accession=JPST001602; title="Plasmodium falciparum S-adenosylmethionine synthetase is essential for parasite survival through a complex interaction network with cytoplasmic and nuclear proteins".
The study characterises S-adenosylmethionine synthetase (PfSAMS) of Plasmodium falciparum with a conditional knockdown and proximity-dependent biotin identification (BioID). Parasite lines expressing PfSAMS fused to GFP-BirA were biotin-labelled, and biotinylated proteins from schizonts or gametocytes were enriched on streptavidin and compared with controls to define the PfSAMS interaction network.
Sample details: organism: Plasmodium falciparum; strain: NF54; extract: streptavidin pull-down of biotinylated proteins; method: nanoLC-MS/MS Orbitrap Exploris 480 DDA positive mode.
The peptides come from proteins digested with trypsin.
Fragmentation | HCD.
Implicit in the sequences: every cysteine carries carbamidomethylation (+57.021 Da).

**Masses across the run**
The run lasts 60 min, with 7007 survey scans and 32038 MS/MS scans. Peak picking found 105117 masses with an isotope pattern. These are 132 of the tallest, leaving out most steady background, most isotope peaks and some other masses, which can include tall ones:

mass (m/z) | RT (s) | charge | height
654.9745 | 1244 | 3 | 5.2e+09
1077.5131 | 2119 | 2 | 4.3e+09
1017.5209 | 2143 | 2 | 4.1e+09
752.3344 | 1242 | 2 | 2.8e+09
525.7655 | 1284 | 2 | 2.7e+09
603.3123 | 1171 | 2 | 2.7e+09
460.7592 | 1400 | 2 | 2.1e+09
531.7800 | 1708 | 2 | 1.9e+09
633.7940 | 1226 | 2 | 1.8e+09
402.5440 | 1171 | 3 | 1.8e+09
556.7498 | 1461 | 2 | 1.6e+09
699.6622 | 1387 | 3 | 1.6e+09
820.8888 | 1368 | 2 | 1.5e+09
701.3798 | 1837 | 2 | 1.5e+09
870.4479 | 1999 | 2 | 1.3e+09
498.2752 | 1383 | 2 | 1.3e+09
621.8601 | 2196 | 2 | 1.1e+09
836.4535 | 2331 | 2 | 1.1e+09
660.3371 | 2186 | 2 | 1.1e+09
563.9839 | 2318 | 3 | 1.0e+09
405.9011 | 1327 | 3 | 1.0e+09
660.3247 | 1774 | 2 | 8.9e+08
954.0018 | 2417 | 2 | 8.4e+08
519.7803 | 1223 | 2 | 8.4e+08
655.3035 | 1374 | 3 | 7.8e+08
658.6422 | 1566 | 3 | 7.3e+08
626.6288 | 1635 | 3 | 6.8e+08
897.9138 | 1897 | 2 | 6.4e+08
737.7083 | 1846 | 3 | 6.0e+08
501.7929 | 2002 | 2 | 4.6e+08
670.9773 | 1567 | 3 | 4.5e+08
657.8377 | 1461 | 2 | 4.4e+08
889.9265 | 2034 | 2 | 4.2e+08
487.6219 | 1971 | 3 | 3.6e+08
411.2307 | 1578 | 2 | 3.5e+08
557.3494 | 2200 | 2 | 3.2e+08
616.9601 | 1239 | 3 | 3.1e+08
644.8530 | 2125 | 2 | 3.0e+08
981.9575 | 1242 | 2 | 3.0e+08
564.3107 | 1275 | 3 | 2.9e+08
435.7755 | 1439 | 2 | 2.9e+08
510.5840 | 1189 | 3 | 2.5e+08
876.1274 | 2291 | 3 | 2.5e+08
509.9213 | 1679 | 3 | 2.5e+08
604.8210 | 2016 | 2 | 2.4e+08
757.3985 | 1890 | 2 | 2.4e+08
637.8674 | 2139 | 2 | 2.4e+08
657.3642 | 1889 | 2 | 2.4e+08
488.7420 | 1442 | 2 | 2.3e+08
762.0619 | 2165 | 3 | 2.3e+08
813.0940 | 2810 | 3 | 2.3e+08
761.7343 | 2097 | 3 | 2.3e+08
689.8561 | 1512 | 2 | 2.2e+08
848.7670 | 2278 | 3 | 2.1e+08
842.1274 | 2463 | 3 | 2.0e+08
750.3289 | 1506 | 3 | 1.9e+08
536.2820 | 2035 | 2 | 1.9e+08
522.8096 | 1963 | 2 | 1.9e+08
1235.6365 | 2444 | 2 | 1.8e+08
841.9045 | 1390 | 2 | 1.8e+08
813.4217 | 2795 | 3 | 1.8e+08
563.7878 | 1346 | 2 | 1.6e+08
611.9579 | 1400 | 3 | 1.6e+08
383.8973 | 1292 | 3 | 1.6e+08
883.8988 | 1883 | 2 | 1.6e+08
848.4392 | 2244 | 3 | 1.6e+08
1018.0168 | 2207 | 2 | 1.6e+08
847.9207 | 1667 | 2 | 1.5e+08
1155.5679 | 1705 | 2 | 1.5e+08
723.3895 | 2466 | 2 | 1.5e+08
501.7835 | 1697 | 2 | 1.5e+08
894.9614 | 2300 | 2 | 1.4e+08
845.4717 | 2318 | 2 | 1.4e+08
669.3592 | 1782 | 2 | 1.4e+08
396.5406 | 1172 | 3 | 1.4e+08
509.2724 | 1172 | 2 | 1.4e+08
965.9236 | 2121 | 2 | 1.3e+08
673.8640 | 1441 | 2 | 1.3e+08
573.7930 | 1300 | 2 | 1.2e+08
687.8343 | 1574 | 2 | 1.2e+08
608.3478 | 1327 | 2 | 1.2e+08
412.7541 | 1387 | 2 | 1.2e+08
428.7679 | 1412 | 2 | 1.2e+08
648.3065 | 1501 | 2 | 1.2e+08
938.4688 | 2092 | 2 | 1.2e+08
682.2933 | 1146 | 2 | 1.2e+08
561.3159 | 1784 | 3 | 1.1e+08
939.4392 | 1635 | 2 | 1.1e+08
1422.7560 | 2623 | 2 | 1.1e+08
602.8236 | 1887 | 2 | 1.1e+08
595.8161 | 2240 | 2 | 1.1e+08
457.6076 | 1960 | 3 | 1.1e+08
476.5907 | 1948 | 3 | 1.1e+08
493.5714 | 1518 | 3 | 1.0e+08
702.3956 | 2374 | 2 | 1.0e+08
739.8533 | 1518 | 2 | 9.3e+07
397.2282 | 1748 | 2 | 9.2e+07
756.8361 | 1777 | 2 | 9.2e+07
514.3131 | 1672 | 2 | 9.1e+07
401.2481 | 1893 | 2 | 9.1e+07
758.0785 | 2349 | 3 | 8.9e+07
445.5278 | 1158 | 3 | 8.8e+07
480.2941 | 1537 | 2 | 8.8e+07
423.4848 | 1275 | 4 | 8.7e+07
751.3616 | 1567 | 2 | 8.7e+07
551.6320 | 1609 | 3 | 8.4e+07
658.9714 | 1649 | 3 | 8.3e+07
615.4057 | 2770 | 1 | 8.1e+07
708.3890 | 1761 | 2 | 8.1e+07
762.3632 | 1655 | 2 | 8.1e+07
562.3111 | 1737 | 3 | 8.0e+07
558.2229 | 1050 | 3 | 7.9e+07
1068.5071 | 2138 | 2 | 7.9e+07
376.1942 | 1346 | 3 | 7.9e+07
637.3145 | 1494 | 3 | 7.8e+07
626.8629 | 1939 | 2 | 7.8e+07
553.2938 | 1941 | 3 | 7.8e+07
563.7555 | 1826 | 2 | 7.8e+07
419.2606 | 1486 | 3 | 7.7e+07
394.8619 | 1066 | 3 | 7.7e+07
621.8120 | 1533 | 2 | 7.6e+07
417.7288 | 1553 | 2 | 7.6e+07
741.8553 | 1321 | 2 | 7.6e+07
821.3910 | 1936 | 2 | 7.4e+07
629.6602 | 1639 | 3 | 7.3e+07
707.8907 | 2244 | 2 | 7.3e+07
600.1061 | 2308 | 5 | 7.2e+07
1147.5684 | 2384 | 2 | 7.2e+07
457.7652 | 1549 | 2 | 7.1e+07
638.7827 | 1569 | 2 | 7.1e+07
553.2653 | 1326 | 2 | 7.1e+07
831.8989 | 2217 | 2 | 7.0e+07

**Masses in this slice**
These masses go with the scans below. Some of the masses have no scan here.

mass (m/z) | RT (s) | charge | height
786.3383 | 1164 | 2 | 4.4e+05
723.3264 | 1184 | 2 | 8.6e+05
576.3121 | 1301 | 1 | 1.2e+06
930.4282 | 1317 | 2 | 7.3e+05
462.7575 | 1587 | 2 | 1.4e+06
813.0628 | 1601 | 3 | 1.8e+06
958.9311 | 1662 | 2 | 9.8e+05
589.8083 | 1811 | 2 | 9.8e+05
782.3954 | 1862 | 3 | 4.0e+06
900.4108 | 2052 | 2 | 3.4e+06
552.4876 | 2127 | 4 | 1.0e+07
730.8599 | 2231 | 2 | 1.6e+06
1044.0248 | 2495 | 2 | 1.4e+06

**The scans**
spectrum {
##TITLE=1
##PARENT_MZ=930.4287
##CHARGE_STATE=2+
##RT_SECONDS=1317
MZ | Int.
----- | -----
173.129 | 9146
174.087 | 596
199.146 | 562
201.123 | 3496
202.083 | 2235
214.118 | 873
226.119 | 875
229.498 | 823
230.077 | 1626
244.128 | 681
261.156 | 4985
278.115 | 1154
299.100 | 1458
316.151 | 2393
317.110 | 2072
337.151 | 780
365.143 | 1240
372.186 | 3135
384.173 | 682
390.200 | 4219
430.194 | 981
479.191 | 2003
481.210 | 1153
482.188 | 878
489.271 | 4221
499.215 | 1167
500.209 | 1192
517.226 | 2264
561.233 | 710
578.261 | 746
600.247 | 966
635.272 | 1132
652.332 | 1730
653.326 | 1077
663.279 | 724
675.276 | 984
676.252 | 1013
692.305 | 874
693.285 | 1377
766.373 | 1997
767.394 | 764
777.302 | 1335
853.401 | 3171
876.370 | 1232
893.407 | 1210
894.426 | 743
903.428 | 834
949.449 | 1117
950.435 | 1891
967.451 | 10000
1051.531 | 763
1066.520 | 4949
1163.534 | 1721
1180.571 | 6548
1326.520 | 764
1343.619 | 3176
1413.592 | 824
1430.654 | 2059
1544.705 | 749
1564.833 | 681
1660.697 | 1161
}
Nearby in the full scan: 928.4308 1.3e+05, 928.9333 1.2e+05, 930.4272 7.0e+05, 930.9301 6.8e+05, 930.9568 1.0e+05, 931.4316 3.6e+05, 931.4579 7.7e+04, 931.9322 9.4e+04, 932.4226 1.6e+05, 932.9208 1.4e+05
Annotated peaks:
* 173.129 = a2
* 174.087 = int(NS-CO)
* 201.123 = b2
* 202.083 = int(NS)
* 214.118 = int(NV)
* 230.077 = int(DN)
* 244.128 = y2-NH3
* 261.156 = y2
* 278.115 = int(YN)
* 299.100 = int(DNS-H2O)
* 316.151 = b3
* 317.110 = int(DNS)
* 372.186 = y3-H2O
* 390.200 = y3
* 430.194 = b4
* 479.191 = int(NSYN)
* 489.271 = y4
* 499.215 = b5-H2O
* 517.226 = b5
* 652.332 = y5
* 766.373 = y6
* 777.302 = b7-NH3
* 853.401 = y7
* 876.370 = b8-NH3
* 893.407 = b8
* 949.449 = y8-H2O
* 967.451 = y8
* 1066.520 = y9
* 1163.534 = y10-NH3
* 1180.571 = y10
* 1343.619 = y11
* 1430.654 = y12
* 1544.705 = y13
Likeliest peptide: SLDNSYNVNSNYVENK
Confidence: 0.99

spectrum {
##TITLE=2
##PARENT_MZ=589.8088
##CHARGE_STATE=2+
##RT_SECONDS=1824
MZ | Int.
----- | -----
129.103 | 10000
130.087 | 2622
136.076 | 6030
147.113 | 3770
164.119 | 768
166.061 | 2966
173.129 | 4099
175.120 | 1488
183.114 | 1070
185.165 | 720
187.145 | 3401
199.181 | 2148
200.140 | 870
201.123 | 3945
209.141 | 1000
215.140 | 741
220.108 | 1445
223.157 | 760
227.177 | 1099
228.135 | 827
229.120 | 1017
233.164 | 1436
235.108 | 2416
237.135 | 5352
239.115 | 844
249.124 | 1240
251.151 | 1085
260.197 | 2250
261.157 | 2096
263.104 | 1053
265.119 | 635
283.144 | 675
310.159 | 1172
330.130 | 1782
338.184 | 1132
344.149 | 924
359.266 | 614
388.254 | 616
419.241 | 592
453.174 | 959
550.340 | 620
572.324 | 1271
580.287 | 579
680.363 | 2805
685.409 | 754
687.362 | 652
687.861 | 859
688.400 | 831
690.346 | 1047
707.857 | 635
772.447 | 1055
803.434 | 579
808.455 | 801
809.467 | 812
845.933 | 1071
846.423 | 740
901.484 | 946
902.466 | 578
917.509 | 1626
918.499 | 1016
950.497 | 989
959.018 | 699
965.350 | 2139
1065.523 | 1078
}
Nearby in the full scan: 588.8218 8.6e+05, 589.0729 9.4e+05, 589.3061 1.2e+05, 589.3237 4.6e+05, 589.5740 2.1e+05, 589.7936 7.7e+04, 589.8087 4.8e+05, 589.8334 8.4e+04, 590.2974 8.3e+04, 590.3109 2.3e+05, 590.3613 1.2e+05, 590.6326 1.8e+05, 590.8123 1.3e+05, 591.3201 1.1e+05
Annotated peaks:
* 129.103 = y1-H2O
* 130.087 = y1-NH3
* 147.113 = y1
* 201.123 = a2
* 229.120 = b2
* 261.157 = y2
* 344.149 = b3
* 688.400 = y6
* 950.497 = y8
* 1065.523 = y9
Likeliest peptide: LDDFSNILNK
Confidence: 0.90
Probably mixed in: VHTVLISTQHAEDIKYEQLK (4+, m/z 588.82): b2 237.135, y2 260.197, b3 338.184, y3 388.254, b5 550.340, y5 680.363, y6 808.455

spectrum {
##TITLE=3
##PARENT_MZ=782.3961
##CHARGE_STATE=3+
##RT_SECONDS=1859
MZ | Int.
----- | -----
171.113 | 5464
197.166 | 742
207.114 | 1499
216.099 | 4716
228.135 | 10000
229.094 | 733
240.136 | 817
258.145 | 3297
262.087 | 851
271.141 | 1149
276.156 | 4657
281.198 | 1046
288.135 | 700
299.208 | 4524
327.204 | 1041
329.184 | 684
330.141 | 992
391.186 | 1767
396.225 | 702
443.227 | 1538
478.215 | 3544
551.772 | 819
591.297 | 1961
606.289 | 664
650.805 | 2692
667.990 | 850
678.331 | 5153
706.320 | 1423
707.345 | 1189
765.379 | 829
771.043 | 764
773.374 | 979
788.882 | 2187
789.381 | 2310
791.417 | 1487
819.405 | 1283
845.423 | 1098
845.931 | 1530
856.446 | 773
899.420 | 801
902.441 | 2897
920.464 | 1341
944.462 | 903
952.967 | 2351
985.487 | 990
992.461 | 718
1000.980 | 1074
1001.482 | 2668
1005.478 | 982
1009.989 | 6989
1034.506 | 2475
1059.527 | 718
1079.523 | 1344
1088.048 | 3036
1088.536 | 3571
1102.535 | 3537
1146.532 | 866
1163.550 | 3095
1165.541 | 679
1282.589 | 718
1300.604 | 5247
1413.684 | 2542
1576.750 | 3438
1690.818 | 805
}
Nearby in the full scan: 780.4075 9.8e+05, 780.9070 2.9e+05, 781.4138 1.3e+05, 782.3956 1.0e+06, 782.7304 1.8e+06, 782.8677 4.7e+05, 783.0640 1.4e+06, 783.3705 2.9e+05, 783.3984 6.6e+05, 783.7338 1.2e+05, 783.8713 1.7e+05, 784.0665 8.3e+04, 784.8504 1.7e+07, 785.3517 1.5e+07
Annotated peaks:
* 171.113 = b2
* 216.099 = int(NT)
* 228.135 = b3
* 258.145 = y2-H2O
* 271.141 = int(GVN)
* 276.156 = y2
* 299.208 = a4
* 327.204 = b4
* 329.184 = int(TNI)
* 330.141 = int(NTN)
* 391.186 = y3
* 443.227 = int(NTNI)
* 478.215 = y4
* 591.297 = y5
* 650.805 = y11++
* 678.331 = y6
* 707.345 = y12++
* 788.882 = y13++
* 789.381 = y13++ M+1
* 791.417 = y7
* 845.423 = y14++
* 845.931 = y14++ M+1
* 902.441 = y15++
* 920.464 = y8
* 944.462 = y16-NH3++
* 952.967 = y16++
* 1000.980 = y17-H2O++
* 1001.482 = y17-NH3++
* 1009.989 = y17++
* 1034.506 = y9
* 1059.527 = y18++
* 1079.523 = y19-NH3++
* 1088.048 = y19++
* 1146.532 = y10-NH3
* 1163.550 = y10
* 1282.589 = y11-H2O
* 1300.604 = y11
* 1413.684 = y12
* 1576.750 = y13
Likeliest peptide: GLGVNTNIYLHENEISLSDEK
Confidence: 0.99

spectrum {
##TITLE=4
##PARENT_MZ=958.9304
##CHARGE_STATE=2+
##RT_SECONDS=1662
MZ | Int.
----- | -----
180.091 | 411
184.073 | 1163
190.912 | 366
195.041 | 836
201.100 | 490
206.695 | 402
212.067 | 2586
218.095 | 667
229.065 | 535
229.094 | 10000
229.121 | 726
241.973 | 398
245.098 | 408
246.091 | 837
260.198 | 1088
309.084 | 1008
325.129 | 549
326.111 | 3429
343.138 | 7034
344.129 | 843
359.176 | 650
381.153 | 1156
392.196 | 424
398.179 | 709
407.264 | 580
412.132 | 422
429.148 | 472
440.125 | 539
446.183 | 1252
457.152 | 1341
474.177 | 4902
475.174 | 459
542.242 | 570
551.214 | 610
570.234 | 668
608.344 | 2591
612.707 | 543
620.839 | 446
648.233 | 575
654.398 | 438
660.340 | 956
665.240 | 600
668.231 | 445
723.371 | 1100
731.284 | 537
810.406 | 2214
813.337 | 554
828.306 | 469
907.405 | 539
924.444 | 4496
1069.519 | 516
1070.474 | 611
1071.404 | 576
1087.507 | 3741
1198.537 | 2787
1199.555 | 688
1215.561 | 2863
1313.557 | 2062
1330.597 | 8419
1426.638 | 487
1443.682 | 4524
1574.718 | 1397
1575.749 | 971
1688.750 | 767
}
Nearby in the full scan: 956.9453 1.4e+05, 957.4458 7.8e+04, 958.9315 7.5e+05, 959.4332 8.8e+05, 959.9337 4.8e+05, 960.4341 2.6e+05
Annotated peaks:
* 201.100 = a2
* 212.067 = b2-NH3
* 218.095 = int(NM-CO)
* 229.094 = b2
* 229.121 = int(ID)
* 246.091 = int(NM)
* 260.198 = y2
* 325.129 = b3-H2O
* 326.111 = b3-NH3
* 343.138 = b3
* 359.176 = int(NMI)
* 407.264 = y3
* 446.183 = a4
* 457.152 = b4-NH3
* 474.177 = b4
* 570.234 = b5-NH3
* 608.344 = y5
* 723.371 = y6
* 810.406 = y7
* 924.444 = y8
* 1070.474 = y9-NH3
* 1087.507 = y9
* 1198.537 = y10-NH3
* 1215.561 = y10
* 1313.557 = y11-NH3
* 1330.597 = y11
* 1426.638 = y12-NH3
* 1443.682 = y12
* 1574.718 = y13
* 1688.750 = y14
Likeliest peptide: NNNMIDQYNSDSNFIK
Confidence: 0.99

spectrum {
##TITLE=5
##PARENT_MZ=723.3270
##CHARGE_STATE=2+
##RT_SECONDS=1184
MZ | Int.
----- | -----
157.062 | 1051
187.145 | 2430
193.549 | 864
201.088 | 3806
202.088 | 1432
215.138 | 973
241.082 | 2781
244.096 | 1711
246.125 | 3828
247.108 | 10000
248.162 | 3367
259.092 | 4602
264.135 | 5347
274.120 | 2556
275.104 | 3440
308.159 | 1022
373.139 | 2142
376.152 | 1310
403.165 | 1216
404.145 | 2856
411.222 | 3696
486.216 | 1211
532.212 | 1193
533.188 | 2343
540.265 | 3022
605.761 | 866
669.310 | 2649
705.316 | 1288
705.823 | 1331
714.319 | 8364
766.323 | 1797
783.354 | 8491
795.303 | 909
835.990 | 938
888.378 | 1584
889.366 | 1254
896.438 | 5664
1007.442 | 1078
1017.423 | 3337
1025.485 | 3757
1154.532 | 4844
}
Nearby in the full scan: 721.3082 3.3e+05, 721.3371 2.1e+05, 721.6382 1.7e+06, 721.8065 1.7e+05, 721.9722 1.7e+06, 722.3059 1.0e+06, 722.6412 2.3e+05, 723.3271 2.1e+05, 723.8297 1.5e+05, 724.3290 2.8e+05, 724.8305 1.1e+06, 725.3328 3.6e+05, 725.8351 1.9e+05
Annotated peaks:
* 241.082 = int(EE-H2O)
* 248.162 = y2
* 259.092 = int(EE)
* 264.135 = a2
* 274.120 = b2-H2O
* 275.104 = b2-NH3
* 373.139 = int(NEE)
* 403.165 = b3-H2O
* 404.145 = b3-NH3
* 411.222 = y3
* 532.212 = b4-H2O
* 533.188 = b4-NH3
* 540.265 = y4
* 669.310 = y5
* 714.319 = prec-H2O++
* 766.323 = y6-NH3
* 783.354 = y6
* 888.378 = b7-H2O
* 889.366 = b7-NH3
* 896.438 = y7
* 1017.423 = b8-H2O
* 1025.485 = y8
* 1154.532 = y9
Likeliest peptide: QYEEINEEYTK
Confidence: 0.99

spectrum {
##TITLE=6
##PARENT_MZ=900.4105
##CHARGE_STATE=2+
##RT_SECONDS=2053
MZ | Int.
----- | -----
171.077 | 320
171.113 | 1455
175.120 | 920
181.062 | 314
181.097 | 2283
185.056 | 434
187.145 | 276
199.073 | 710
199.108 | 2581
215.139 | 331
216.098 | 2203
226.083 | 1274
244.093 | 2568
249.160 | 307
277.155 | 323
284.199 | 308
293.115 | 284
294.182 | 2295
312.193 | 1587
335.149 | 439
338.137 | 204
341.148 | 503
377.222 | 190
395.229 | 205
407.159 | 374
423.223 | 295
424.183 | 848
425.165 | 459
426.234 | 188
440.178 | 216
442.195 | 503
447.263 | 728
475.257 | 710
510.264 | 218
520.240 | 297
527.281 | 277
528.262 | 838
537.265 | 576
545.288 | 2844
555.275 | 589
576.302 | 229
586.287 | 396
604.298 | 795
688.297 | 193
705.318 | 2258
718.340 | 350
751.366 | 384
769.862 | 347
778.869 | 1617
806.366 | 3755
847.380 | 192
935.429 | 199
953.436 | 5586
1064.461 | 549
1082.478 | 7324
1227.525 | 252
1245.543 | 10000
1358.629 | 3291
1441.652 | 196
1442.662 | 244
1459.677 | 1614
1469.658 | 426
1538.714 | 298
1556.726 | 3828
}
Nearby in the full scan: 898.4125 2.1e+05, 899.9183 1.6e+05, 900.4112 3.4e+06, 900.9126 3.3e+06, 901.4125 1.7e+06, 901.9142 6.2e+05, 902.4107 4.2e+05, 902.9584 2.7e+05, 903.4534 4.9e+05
Annotated peaks:
* 171.113 = int(PT-CO)
* 175.120 = y1
* 181.097 = int(PT-H2O)
* 187.145 = int(TL-CO)
* 199.108 = int(PT)
* 215.139 = int(TL)
* 216.098 = a2
* 226.083 = b2-H2O
* 244.093 = b2
* 249.160 = int(LY-CO)
* 277.155 = int(LY)
* 293.115 = int(YE)
* 294.182 = int(PTL-H2O)
* 312.193 = int(PTL)
* 335.149 = y2
* 341.148 = b3
* 424.183 = b4-H2O
* 425.165 = b4-NH3
* 442.195 = b4
* 475.257 = int(PTLY)
* 527.281 = a5
* 528.262 = y4-NH3
* 537.265 = b5-H2O
* 545.288 = y4
* 555.275 = b5
* 604.298 = int(PTLYE)
* 688.297 = y5-NH3
* 705.318 = y5
* 718.340 = b6
* 751.366 = int(PTLYEF)
* 769.862 = y12-H2O++
* 778.869 = y12++
* 806.366 = y6
* 847.380 = b7
* 935.429 = y7-H2O
* 953.436 = y7
* 1064.461 = y8-H2O
* 1082.478 = y8
* 1227.525 = y9-H2O
* 1245.543 = y9
* 1358.629 = y10
* 1441.652 = y11-H2O
* 1442.662 = y11-H2O M+1
* 1459.677 = y11
* 1538.714 = y12-H2O
* 1556.726 = y12
Likeliest peptide: NEPTLYEFTCPLCR
Confidence: 0.99

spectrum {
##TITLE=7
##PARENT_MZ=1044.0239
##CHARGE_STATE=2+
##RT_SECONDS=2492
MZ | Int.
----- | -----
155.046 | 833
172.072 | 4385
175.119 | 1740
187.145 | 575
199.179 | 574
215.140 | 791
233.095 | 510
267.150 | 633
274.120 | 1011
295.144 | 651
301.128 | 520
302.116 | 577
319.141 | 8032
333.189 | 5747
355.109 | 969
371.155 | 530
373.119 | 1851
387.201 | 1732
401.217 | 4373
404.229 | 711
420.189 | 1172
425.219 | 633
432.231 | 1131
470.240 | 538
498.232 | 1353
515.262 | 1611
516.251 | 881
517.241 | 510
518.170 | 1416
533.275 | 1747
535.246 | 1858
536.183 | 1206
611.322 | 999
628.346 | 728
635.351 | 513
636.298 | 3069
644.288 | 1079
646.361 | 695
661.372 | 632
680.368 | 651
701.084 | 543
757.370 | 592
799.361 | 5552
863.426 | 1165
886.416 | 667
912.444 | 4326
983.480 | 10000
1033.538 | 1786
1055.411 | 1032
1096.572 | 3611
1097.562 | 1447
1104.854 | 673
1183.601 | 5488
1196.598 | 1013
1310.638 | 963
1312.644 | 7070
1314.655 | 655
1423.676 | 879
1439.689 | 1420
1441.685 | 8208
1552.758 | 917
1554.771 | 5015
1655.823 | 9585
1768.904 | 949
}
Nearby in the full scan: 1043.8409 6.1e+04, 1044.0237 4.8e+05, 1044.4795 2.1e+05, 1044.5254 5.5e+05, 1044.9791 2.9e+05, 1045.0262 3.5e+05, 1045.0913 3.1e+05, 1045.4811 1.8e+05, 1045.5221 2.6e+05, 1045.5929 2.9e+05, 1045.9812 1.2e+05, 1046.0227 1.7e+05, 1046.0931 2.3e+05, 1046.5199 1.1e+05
Annotated peaks:
* 155.046 = b2-NH3
* 172.072 = b2
* 175.119 = y1
* 187.145 = int(IT-CO)
* 215.140 = int(IT)
* 301.128 = b3-H2O
* 302.116 = b3-NH3
* 319.141 = b3
* 333.189 = y3
* 404.229 = a4
* 432.231 = b4
* 515.262 = b5-H2O
* 516.251 = b5-NH3
* 517.241 = y5-H2O
* 533.275 = b5
* 535.246 = y5
* 628.346 = b6-H2O
* 636.298 = y6
* 646.361 = b6
* 799.361 = y7
* 912.444 = y8
* 983.480 = y9
* 1096.572 = y10
* 1183.601 = y11
* 1312.644 = y12
* 1423.676 = y13-H2O
* 1441.685 = y13
* 1554.771 = y14
* 1655.823 = y15
* 1768.904 = y16
Likeliest peptide: GNFITLEESIALYTSDGTR
Confidence: 0.99

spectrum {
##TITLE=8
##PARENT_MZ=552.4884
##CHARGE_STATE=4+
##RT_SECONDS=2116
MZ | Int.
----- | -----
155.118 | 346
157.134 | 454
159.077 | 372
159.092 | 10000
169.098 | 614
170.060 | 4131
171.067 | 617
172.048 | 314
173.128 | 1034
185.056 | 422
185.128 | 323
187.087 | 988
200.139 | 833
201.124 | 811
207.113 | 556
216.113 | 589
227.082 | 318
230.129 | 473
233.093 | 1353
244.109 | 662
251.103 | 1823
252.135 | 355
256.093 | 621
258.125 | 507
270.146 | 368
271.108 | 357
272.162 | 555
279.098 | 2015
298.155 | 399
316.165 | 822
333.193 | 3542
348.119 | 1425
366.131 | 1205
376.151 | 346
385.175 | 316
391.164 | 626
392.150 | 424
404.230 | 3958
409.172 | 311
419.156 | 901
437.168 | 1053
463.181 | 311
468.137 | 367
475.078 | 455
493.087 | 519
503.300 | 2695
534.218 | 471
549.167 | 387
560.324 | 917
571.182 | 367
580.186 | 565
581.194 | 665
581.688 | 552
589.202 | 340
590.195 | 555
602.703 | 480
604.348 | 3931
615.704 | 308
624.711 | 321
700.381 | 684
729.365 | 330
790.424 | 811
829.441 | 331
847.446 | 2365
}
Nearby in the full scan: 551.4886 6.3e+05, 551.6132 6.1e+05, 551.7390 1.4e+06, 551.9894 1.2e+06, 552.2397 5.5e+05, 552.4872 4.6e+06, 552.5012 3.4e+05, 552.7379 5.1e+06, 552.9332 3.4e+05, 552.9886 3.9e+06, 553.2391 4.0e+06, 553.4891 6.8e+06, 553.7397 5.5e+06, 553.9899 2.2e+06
Annotated peaks: -
Likeliest peptide: unknown

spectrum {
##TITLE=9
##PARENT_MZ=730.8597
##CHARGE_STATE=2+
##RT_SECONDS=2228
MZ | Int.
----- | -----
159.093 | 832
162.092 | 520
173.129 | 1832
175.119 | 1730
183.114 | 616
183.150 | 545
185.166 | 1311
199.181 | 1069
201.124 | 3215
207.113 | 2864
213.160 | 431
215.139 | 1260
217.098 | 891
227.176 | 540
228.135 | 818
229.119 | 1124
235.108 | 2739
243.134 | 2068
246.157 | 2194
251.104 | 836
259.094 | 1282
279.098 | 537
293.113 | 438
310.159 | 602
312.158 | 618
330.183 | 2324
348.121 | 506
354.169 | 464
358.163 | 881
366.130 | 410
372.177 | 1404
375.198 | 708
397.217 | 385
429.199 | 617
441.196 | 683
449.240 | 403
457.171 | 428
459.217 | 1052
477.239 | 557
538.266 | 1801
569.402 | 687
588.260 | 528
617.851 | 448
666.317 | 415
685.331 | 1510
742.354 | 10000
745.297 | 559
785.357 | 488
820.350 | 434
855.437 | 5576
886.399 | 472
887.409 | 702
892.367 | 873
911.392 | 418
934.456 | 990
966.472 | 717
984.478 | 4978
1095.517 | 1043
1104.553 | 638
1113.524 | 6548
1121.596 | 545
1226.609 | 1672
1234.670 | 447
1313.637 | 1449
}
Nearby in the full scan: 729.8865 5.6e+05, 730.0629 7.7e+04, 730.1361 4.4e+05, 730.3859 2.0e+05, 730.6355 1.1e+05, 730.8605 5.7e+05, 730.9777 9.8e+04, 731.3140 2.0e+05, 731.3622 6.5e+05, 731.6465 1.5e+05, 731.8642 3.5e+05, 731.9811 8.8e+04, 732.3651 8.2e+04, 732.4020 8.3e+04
Annotated peaks:
* 173.129 = int(SI-CO)
* 175.119 = y1
* 183.114 = int(SI-H2O)
* 201.124 = int(SI)
* 207.113 = a2
* 215.139 = int(IE-CO)
* 217.098 = b2-H2O
* 235.108 = b2
* 243.134 = int(IE)
* 246.157 = y2
* 259.094 = int(EE)
* 293.113 = int(YE)
* 330.183 = b3-H2O
* 354.169 = int(IEE-H2O)
* 372.177 = int(IEE)
* 375.198 = y3
* 429.199 = int(EELG)
* 449.240 = a4
* 477.239 = b4
* 538.266 = y4
* 685.331 = y5
* 742.354 = y6
* 855.437 = y7
* 966.472 = y8-H2O
* 984.478 = y8
* 1095.517 = y9-H2O
* 1113.524 = y9
* 1226.609 = y10
* 1313.637 = y11
Likeliest peptide: FSIEELGFYEAR
Confidence: 0.99

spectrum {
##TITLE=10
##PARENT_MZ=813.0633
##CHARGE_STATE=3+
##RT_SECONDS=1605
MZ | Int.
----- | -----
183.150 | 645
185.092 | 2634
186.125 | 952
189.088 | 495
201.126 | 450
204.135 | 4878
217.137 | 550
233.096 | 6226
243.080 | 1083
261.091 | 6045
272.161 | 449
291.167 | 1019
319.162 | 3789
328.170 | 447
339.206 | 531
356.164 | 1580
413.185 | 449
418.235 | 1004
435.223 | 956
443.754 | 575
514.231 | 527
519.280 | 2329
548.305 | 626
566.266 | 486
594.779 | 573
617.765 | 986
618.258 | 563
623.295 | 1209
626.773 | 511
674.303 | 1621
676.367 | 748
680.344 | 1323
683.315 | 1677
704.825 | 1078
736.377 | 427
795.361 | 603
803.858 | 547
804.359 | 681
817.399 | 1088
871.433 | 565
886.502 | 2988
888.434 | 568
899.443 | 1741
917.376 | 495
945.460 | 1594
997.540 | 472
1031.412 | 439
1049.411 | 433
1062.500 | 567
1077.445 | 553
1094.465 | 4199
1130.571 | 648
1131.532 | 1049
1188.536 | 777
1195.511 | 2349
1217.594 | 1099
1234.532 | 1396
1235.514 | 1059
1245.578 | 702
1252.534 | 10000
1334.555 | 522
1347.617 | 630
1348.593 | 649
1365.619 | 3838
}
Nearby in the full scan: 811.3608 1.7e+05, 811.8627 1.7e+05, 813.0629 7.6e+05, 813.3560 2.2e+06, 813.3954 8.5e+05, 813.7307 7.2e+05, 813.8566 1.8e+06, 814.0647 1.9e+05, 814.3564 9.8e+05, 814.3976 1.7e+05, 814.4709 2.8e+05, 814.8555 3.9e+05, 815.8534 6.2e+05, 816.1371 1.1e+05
Annotated peaks:
* 435.223 = y4
* 443.754 = y8++
* 548.305 = y5
* 566.266 = b10-H2O++
* 676.367 = y6
* 736.377 = b7
* 886.502 = y8
* 899.443 = b8
* 997.540 = y9-H2O
* 1062.500 = b9
* 1130.571 = y10
* 1131.532 = b10-H2O
* 1217.594 = y11
Likeliest peptide: LNLHNSGYYSASDEPIQLSSNK
Confidence: 0.90

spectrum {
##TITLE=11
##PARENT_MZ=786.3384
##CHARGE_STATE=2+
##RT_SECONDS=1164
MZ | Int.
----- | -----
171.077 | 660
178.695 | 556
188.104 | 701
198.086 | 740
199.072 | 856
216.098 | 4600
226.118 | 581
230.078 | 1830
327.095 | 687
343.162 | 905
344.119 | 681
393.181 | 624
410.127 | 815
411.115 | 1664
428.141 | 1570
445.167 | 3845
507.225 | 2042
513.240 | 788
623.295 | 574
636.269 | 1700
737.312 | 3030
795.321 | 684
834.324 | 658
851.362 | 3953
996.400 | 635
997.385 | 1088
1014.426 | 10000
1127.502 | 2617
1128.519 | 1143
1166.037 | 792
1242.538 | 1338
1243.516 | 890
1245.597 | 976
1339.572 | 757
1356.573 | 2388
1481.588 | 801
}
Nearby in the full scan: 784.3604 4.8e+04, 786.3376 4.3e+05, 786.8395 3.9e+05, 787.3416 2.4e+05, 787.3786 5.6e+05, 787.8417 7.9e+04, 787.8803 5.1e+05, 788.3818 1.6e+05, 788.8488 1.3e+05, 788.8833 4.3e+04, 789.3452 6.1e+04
Annotated peaks:
* 188.104 = a2
* 198.086 = b2-H2O
* 199.072 = b2-NH3
* 216.098 = b2
* 230.078 = int(ND)
* 343.162 = int(NDI)
* 344.119 = int(NND)
* 393.181 = y3
* 428.141 = b4-NH3
* 445.167 = b4
* 507.225 = y4
* 636.269 = y5
* 737.312 = y6
* 834.324 = y7-NH3
* 851.362 = y7
* 996.400 = y8-H2O
* 997.385 = y8-NH3
* 1014.426 = y8
* 1127.502 = y9
* 1242.538 = y10
* 1339.572 = y11-NH3
* 1356.573 = y11
Likeliest peptide: TNNDIYNTENMDK
Confidence: 0.99

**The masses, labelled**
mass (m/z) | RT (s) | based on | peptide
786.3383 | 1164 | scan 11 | TNNDIYNTENMDK
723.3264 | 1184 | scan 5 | QYEEINEEYTK
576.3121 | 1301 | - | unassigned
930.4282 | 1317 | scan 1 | SLDNSYNVNSNYVENK
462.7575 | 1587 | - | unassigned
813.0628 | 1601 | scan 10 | LNLHNSGYYSASDEPIQLSSNK
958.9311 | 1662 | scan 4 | NNNMIDQYNSDSNFIK
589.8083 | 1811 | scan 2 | LDDFSNILNK
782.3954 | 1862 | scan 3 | GLGVNTNIYLHENEISLSDEK
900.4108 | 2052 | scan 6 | NEPTLYEFTCPLCR
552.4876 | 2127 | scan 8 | unassigned
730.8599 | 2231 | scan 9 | FSIEELGFYEAR
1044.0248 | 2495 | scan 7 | GNFITLEESIALYTSDGTR